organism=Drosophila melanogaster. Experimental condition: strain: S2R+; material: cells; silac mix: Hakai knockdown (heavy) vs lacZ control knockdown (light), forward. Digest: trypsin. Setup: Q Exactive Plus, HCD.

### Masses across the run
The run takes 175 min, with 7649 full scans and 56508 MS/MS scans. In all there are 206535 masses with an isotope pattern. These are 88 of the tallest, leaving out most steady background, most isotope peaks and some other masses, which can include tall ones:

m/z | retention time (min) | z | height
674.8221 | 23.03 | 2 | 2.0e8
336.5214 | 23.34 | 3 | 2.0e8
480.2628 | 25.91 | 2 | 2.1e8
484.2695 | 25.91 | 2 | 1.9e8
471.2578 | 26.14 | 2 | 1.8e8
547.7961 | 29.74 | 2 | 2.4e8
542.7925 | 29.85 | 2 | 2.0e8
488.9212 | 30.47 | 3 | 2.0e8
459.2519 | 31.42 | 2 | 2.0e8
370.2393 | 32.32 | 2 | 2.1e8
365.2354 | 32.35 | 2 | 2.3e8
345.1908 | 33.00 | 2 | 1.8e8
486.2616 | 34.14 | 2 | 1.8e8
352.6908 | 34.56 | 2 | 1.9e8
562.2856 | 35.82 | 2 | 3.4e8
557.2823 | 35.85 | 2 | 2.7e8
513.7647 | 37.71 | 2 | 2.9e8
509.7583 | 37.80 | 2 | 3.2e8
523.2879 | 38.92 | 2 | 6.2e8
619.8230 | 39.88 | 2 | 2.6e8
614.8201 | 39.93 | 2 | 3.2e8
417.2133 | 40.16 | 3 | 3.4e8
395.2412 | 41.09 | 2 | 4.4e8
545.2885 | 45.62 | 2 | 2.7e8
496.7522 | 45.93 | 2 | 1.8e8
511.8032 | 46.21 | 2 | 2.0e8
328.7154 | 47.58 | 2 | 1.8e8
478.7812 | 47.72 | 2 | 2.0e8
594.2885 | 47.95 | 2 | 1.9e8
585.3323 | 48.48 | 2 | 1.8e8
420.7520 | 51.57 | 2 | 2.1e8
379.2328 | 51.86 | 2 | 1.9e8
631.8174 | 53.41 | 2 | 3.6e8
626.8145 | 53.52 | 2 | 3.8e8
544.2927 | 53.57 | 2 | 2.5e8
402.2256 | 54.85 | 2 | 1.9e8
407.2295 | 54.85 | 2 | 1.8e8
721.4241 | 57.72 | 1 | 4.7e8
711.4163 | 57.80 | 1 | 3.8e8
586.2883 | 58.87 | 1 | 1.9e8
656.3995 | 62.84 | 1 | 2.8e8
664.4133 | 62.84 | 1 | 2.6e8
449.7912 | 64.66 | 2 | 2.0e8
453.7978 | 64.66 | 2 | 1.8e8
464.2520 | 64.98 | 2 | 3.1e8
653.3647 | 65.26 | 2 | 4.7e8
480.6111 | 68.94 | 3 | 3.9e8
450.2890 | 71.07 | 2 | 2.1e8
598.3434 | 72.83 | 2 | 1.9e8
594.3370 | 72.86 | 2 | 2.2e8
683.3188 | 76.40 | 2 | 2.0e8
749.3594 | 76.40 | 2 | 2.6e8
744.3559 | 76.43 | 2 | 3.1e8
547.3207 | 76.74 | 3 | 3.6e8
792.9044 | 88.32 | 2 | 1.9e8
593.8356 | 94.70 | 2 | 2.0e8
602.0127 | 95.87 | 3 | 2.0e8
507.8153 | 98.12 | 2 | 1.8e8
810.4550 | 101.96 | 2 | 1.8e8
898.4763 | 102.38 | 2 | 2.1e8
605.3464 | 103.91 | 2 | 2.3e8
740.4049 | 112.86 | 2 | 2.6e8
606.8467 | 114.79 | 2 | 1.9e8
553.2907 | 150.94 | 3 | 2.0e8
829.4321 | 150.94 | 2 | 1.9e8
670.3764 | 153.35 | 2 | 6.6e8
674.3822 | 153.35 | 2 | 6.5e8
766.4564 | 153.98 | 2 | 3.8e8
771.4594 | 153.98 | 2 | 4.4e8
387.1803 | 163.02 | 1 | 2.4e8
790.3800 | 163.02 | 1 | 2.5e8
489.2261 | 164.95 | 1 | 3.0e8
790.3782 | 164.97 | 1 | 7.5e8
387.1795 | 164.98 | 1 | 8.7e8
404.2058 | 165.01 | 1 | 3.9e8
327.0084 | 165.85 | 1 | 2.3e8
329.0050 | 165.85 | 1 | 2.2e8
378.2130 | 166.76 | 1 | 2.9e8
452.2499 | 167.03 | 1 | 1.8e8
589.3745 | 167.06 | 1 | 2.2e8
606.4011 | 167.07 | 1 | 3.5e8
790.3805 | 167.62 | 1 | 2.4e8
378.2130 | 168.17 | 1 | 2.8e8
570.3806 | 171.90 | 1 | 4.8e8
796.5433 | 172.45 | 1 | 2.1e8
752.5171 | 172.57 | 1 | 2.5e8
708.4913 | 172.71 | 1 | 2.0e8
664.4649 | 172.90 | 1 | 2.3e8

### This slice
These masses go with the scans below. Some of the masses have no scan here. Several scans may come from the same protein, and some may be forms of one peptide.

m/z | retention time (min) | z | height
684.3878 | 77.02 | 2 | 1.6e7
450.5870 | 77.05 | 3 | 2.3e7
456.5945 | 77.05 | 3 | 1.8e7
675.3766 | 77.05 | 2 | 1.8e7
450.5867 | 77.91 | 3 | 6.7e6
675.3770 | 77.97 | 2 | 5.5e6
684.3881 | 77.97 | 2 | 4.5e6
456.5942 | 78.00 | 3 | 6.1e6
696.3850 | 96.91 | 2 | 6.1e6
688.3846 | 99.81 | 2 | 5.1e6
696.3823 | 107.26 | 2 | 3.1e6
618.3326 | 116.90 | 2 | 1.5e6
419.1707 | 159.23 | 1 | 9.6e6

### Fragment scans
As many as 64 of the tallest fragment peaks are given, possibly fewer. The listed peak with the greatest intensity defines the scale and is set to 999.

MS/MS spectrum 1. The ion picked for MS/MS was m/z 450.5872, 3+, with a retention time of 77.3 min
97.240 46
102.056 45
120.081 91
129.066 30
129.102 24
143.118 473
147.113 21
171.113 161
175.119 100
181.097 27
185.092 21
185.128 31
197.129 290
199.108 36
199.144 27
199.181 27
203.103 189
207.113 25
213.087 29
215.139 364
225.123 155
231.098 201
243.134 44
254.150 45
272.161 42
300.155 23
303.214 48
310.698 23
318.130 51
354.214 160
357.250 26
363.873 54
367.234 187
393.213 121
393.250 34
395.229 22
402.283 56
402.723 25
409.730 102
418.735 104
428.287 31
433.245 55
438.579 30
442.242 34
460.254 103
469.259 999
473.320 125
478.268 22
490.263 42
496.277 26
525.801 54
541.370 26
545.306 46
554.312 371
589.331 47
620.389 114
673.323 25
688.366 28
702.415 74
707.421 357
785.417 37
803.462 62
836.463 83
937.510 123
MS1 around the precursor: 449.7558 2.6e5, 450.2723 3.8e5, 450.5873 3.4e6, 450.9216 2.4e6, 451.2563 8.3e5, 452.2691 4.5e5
Ion assignments: 102.056 a1, 120.081 immonium F, 143.118 LG-CO internal, 171.113 LG internal, 175.119 y1, 203.103 TE-CO internal, 213.087 TE-H2O internal, 215.139 a2, 225.123 b2-H2O, 231.098 TE internal, 243.134 b2, 272.161 a3, 300.155 b3, 303.214 y2, 310.698 y5²⁺, 318.130 TES internal, 354.214 y6²⁺, 395.229 b4-H2O, 402.283 y3, 409.730 y7-H2O²⁺, 418.735 y7²⁺, 460.254 y8-H2O²⁺, 469.259 y8²⁺, 473.320 y4, 496.277 b5-H2O, 525.801 y9²⁺, 545.306 y10-H2O²⁺, 554.312 y10²⁺, 620.389 y5, 707.421 y6, 836.463 y7, 937.510 y8
Peptide matches:
1) ELGITESFAVKR (confident)
From: T-complex protein 1 subunit beta (CCT2, Q9W392)

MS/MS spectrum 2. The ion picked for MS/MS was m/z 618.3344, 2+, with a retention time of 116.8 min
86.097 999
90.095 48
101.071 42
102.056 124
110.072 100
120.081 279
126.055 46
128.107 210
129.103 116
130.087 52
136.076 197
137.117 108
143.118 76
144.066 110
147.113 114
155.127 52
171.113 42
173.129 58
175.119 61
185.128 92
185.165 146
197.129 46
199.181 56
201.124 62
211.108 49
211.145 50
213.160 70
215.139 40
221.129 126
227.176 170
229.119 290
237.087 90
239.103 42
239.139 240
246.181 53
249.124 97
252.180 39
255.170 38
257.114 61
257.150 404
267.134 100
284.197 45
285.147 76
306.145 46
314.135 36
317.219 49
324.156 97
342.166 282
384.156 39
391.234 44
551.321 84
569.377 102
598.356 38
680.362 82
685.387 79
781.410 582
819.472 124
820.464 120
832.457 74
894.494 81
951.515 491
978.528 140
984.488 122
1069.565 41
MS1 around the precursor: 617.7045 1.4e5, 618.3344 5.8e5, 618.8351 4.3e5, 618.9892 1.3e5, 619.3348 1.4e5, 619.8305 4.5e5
Ion assignments: 86.097 immonium L/I, 102.056 immonium E, 120.081 immonium F, 129.103 y1-H2O, 130.087 y1-NH3, 143.118 LG-CO internal, 144.066 a1, 147.113 y1, 171.113 LG internal, 197.129 IT-H2O internal, 215.139 IT internal, 246.181 y2, 257.150 a2, 267.134 b2-H2O, 284.197 LGI internal, 285.147 b2, 306.145 SFA internal, 317.219 y3, 324.156 b3-H2O, 342.166 b3, 551.321 y5, 680.362 y6, 781.410 y7, 894.494 y8, 951.515 y9
Peptide matches:
1) [Acetyl]-ELGITESFAVK (leaning)
From: T-complex protein 1 subunit beta (CCT2, Q9W392), if the peptide is right

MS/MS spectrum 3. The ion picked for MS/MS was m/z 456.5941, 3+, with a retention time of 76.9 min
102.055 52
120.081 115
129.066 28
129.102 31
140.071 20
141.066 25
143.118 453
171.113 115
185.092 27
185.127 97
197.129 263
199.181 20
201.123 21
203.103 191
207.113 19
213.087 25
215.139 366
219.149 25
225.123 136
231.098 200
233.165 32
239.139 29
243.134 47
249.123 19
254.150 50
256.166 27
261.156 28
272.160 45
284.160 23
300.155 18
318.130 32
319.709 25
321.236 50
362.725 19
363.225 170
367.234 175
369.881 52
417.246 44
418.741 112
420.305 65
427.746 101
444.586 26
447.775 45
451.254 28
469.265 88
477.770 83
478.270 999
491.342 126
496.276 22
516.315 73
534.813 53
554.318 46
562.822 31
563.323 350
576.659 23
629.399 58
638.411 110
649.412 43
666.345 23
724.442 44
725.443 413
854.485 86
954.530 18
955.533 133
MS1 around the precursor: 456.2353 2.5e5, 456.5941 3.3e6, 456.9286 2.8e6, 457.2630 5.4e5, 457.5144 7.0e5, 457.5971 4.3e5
Compared with scan 1, this peptide measures about 18.02 Da heavier. Recurring here: that scan's b2 and b3. Moved by the same mass, divided by the ion's charge: that scan's y2 to 321.236, y3 to 420.305, y4 to 491.342, y5 to 638.411, y5²⁺ to 319.709.
Ion assignments: 102.055 a1, 120.081 immonium F, 143.118 LG-CO internal, 171.113 LG internal, 185.127 y1, 203.103 TE-CO internal, 213.087 TE-H2O internal, 215.139 a2, 225.123 b2-H2O, 231.098 TE internal, 243.134 b2, 272.160 a3, 300.155 b3, 318.130 TES internal, 319.709 y5²⁺, 321.236 y2, 363.225 y6²⁺, 418.741 y7-H2O²⁺, 420.305 y3, 427.746 y7²⁺, 469.265 y8-H2O²⁺, 478.270 y8²⁺, 491.342 y4, 496.276 b5-H2O, 534.813 y9²⁺, 554.318 y10-H2O²⁺, 563.323 y10²⁺, 638.411 y5, 725.443 y6, 854.485 y7, 955.533 y8
Peptide matches:
1) ELGITESFAVK[Label:13C(6)15N(2)]R[Label:13C(6)15N(4)] (confident)
From: T-complex protein 1 subunit beta (CCT2, Q9W392)

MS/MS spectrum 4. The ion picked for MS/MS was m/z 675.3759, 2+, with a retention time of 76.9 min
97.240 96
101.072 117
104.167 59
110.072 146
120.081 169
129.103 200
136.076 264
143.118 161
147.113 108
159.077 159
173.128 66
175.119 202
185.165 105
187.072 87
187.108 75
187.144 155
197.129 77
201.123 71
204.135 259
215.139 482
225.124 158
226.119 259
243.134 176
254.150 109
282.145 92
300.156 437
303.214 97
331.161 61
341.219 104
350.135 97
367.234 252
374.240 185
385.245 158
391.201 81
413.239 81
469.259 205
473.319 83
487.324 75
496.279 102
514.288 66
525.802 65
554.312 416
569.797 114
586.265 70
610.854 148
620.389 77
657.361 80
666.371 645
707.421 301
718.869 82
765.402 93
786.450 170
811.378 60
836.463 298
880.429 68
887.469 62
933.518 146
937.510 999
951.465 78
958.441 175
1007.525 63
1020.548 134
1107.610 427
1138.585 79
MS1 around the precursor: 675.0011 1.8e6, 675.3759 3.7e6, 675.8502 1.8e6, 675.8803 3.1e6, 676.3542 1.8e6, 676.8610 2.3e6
Same neutral mass as scan 1, in a different charge state and at about the same time. Shared peaks include scan 1's y4, y5, y6, y7, y8, y8²⁺, y9²⁺ and y10²⁺.
Ion assignments: 120.081 immonium F, 175.119 y1, 215.139 a2, 225.124 b2-H2O, 243.134 b2, 282.145 b3-H2O, 300.156 b3, 303.214 y2, 385.245 a4, 413.239 b4, 469.259 y8²⁺, 473.319 y4, 496.279 b5-H2O, 514.288 b5, 525.802 y9²⁺, 554.312 y10²⁺, 610.854 y11²⁺, 620.389 y5, 666.371 precursor-H2O²⁺, 707.421 y6, 836.463 y7, 937.510 y8, 1107.610 y10
Peptide matches:
1) ELGITESFAVKR (confident)
From: T-complex protein 1 subunit beta (CCT2, Q9W392)
Probable co-eluting peptide: GSVSSFGNQIGIGK/2 at m/z 675.86, with 147.113 y1, 204.135 y2, 331.161 b4, 374.240 y4, 487.324 y5, 786.450 y8, 933.518 y9, 1020.548 y10

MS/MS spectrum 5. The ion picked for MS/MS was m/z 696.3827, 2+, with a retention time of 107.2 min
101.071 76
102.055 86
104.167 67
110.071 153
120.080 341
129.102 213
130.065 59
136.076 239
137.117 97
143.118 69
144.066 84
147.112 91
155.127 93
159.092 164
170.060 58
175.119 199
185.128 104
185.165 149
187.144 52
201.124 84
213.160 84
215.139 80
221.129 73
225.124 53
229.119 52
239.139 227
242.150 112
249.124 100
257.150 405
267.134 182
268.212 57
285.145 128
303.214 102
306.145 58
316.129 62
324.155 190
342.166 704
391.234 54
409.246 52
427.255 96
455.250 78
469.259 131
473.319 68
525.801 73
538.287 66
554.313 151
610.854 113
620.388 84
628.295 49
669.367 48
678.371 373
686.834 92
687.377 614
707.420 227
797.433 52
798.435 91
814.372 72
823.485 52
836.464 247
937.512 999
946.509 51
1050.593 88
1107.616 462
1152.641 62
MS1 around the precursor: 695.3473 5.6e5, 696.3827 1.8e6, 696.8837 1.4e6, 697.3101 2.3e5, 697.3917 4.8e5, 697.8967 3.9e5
Relative to scan 1, the neutral mass is about 42.01 Da heavier. Shared peaks include that scan's y4, y5, y6, y7, y8, y8²⁺, y9²⁺ and y10²⁺. Moved by the same mass: that scan's b2 to 285.145, b3 to 342.166.
Ion assignments: 102.055 immonium E, 120.080 immonium F, 144.066 a1, 175.119 y1, 187.144 IT-CO internal, 215.139 IT internal, 257.150 a2, 267.134 b2-H2O, 285.145 b2, 303.214 y2, 306.145 SFA internal, 324.155 b3-H2O, 342.166 b3, 427.255 a4, 455.250 b4, 469.259 y8²⁺, 473.319 y4, 525.801 y9²⁺, 538.287 b5-H2O, 554.313 y10²⁺, 610.854 y11²⁺, 620.388 y5, 687.377 precursor-H2O²⁺, 707.420 y6, 836.464 y7, 937.512 y8, 1050.593 y9, 1107.616 y10
Peptide matches:
1) [Acetyl]-ELGITESFAVKR (leaning)
From: T-complex protein 1 subunit beta (CCT2, Q9W392), if the peptide is right

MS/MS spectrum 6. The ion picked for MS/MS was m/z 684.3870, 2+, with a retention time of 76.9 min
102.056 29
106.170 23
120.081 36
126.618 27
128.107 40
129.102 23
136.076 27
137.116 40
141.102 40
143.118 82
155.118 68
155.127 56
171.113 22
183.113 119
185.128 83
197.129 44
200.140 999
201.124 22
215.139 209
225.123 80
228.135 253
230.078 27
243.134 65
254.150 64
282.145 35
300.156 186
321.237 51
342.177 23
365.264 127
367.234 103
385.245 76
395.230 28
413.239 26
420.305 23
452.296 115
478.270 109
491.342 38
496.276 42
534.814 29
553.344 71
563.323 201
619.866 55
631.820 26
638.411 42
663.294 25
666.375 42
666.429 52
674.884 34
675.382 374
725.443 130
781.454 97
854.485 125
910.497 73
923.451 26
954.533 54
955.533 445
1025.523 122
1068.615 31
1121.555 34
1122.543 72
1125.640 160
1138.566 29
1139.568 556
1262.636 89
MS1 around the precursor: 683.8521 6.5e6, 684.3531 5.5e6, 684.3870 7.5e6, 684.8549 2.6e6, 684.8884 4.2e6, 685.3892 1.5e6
The same neutral mass as scan 3, at another charge and at about the same time. The peaks in common include scan 3's y4, y5, y6, y7, y8, y8²⁺, y9²⁺ and y10²⁺.
Ion assignments: 102.056 a1, 120.081 immonium F, 143.118 LG-CO internal, 171.113 LG internal, 185.128 y1, 215.139 a2, 225.123 b2-H2O, 243.134 b2, 282.145 b3-H2O, 300.156 b3, 321.237 y2, 385.245 a4, 395.230 b4-H2O, 413.239 b4, 420.305 y3, 478.270 y8²⁺, 491.342 y4, 496.276 b5-H2O, 534.814 y9²⁺, 563.323 y10²⁺, 619.866 y11²⁺, 638.411 y5, 675.382 precursor-H2O²⁺, 725.443 y6, 854.485 y7, 955.533 y8, 1068.615 y9, 1125.640 y10
Peptide matches:
1) ELGITESFAVK[Label:13C(6)15N(2)]R[Label:13C(6)15N(4)] (confident)
From: T-complex protein 1 subunit beta (CCT2, Q9W392)

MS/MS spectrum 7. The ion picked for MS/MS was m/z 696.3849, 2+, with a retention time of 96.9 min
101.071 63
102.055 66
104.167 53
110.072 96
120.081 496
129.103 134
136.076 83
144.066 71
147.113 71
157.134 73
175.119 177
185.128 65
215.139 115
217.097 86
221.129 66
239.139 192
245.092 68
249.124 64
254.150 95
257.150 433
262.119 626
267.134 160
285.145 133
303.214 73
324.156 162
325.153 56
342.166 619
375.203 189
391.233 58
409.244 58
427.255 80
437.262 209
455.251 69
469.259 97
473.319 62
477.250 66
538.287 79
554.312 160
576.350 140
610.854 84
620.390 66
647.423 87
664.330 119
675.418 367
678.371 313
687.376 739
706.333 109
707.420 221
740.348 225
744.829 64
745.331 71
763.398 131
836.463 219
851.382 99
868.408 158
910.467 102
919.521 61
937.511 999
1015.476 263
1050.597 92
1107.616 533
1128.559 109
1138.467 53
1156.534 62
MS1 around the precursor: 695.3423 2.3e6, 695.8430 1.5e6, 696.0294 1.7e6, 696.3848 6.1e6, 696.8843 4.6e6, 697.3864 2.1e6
Compared with scan 1, the neutral mass is about 42.02 Da heavier. Shared peaks include scan 1's y2, y4, y5, y6, y7, y8, y8²⁺ and y10²⁺. Shifted by that mass: scan 1's b2 to 285.145, b3 to 342.166.
Ion assignments: 102.055 immonium E, 120.081 immonium F, 144.066 a1, 175.119 y1, 215.139 IT internal, 257.150 a2, 267.134 b2-H2O, 285.145 b2, 303.214 y2, 324.156 b3-H2O, 342.166 b3, 427.255 a4, 455.251 b4, 469.259 y8²⁺, 473.319 y4, 538.287 b5-H2O, 554.312 y10²⁺, 610.854 y11²⁺, 620.390 y5, 687.376 precursor-H2O²⁺, 707.420 y6, 836.463 y7, 937.511 y8, 1050.597 y9, 1107.616 y10
Peptide matches:
1) [Acetyl]-ELGITESFAVKR (leaning)
From: T-complex protein 1 subunit beta (CCT2, Q9W392), if the peptide is right

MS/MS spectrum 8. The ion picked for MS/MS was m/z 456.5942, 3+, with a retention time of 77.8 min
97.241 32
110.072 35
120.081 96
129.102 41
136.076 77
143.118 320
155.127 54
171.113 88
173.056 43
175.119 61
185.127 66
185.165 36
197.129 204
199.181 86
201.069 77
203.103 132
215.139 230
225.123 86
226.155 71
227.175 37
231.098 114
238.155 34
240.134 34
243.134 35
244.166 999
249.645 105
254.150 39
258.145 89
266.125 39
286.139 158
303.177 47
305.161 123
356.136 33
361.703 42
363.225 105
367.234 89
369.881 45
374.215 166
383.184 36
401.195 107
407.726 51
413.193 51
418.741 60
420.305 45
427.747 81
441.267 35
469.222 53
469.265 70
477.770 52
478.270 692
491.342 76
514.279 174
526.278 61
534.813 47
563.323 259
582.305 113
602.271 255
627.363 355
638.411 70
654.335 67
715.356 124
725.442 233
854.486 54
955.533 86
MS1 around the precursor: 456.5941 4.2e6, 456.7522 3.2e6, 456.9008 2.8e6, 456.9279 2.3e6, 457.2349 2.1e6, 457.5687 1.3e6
Same precursor as scan 3. Recurring here: that scan's y6, y6²⁺, y7, y7²⁺, y8, y8²⁺, y9²⁺ and y10²⁺.
Ion assignments: 120.081 immonium F, 185.127 y1, 215.139 a2, 225.123 b2-H2O, 243.134 b2, 363.225 y6²⁺, 418.741 y7-H2O²⁺, 420.305 y3, 427.747 y7²⁺, 469.265 y8-H2O²⁺, 478.270 y8²⁺, 491.342 y4, 534.813 y9²⁺, 563.323 y10²⁺, 638.411 y5, 725.442 y6, 854.486 y7, 955.533 y8
Peptide matches:
1) ELGITESFAVK[Label:13C(6)15N(2)]R[Label:13C(6)15N(4)] (confident)
From: T-complex protein 1 subunit beta (CCT2, Q9W392)

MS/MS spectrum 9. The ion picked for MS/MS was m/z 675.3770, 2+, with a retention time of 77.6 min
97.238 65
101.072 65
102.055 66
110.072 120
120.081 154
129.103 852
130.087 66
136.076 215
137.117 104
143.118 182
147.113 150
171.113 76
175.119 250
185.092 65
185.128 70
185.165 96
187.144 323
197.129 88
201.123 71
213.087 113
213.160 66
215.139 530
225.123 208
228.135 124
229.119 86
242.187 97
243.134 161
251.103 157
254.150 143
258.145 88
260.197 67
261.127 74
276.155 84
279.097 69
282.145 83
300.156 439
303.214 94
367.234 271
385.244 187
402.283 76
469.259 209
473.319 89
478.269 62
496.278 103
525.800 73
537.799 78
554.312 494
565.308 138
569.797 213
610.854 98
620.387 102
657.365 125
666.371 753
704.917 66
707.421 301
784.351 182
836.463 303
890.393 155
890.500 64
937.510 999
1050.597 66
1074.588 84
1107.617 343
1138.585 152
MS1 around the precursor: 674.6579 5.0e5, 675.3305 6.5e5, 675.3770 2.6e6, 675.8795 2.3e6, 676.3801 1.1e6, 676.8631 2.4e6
Same neutral mass as scan 1, at another charge and at about the same time. Shared peaks include that scan's y4, y5, y6, y7, y8, y8²⁺, y9²⁺ and y10²⁺.
Ion assignments: 102.055 a1, 120.081 immonium F, 143.118 LG-CO internal, 171.113 LG internal, 175.119 y1, 215.139 a2, 225.123 b2-H2O, 243.134 b2, 282.145 b3-H2O, 300.156 b3, 303.214 y2, 385.244 LGIT internal, 402.283 y3, 469.259 y8²⁺, 473.319 y4, 496.278 b5-H2O, 525.800 y9²⁺, 554.312 y10²⁺, 610.854 y11²⁺, 620.387 y5, 666.371 precursor-H2O²⁺, 707.421 y6, 836.463 y7, 937.510 y8, 1050.597 y9, 1107.617 y10
Peptide matches:
1) ELGITESFAVKR (confident)
From: T-complex protein 1 subunit beta (CCT2, Q9W392)

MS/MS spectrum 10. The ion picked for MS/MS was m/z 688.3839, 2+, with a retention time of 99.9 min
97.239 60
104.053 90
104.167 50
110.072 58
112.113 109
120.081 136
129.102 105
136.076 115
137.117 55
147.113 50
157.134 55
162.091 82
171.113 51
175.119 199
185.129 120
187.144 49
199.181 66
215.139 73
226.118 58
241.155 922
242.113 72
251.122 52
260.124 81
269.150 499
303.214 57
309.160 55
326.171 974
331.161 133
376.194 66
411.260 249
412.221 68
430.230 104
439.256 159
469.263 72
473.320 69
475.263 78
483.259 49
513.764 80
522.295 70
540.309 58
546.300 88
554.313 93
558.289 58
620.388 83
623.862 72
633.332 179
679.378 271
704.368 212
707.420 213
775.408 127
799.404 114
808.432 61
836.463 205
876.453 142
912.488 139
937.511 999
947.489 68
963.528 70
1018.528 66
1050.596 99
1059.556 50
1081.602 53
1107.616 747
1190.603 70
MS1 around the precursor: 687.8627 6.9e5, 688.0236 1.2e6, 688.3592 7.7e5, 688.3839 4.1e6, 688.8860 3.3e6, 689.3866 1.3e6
Relative to scan 1, this peptide measures about 26.01 Da heavier. Recurring here: scan 1's y2, y4, y5, y6, y7, y8, y8²⁺ and y10²⁺. Shifted by that mass: scan 1's b2 to 269.150, b3 to 326.171.
Ion assignments: 120.081 immonium F, 171.113 LG internal, 175.119 y1, 187.144 IT-CO internal, 215.139 IT internal, 241.155 a2, 269.150 b2, 303.214 y2, 326.171 b3, 411.260 a4, 439.256 b4, 469.263 y8²⁺, 473.320 y4, 522.295 b5-H2O, 540.309 b5, 554.313 y10²⁺, 620.388 y5, 679.378 precursor-H2O²⁺, 707.420 y6, 836.463 y7, 937.511 y8, 1050.596 y9, 1107.616 y10
Peptide matches:
1) [Delta:H(2)C(2)]-ELGITESFAVKR (leaning)
From: T-complex protein 1 subunit beta (CCT2, Q9W392), if the peptide is right

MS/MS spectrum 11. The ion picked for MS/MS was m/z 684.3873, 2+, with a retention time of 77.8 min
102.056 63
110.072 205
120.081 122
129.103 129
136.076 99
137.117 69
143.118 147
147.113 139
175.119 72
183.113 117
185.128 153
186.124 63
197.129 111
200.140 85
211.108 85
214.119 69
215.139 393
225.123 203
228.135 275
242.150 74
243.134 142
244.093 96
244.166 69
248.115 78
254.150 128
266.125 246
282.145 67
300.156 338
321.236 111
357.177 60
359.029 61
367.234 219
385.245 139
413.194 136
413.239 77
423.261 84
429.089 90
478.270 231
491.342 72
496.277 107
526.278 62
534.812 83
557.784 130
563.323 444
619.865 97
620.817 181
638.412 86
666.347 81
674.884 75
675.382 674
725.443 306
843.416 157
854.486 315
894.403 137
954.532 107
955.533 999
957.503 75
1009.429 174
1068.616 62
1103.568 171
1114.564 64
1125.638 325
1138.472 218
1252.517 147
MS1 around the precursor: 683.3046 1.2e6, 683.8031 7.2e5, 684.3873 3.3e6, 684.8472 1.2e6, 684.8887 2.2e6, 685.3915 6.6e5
The same neutral mass as scan 3, at another charge. The peaks in common include scan 3's y4, y5, y6, y7, y8, y8²⁺, y9²⁺ and y10²⁺.
Ion assignments: 102.056 a1, 120.081 immonium F, 185.128 y1, 215.139 a2, 225.123 b2-H2O, 243.134 b2, 282.145 b3-H2O, 300.156 b3, 321.236 y2, 385.245 a4, 413.239 b4, 478.270 y8²⁺, 491.342 y4, 496.277 b5-H2O, 534.812 y9²⁺, 563.323 y10²⁺, 619.865 y11²⁺, 638.412 y5, 675.382 precursor-H2O²⁺, 725.443 y6, 854.486 y7, 955.533 y8, 1068.616 y9, 1125.638 y10
Peptide matches:
1) ELGITESFAVK[Label:13C(6)15N(2)]R[Label:13C(6)15N(4)] (confident)
From: T-complex protein 1 subunit beta (CCT2, Q9W392)

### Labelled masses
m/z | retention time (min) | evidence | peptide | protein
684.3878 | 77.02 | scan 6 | ELGITESFAVK[Label:13C(6)15N(2)]R[Label:13C(6)15N(4)] | CCT2
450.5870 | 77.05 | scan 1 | ELGITESFAVKR | CCT2
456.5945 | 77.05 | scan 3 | ELGITESFAVK[Label:13C(6)15N(2)]R[Label:13C(6)15N(4)] | CCT2
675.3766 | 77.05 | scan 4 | ELGITESFAVKR | CCT2
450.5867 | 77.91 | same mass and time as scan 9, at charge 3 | ELGITESFAVKR | CCT2
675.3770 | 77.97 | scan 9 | ELGITESFAVKR | CCT2
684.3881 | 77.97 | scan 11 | ELGITESFAVK[Label:13C(6)15N(2)]R[Label:13C(6)15N(4)] | CCT2
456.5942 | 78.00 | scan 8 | ELGITESFAVK[Label:13C(6)15N(2)]R[Label:13C(6)15N(4)] | CCT2
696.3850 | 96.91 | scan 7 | [Acetyl]-ELGITESFAVKR (uncertain) | CCT2, if the peptide is right
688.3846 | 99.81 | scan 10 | [Delta:H(2)C(2)]-ELGITESFAVKR (uncertain) | CCT2, if the peptide is right
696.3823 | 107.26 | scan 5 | [Acetyl]-ELGITESFAVKR (uncertain) | CCT2, if the peptide is right
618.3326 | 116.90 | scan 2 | [Acetyl]-ELGITESFAVK (uncertain) | CCT2, if the peptide is right
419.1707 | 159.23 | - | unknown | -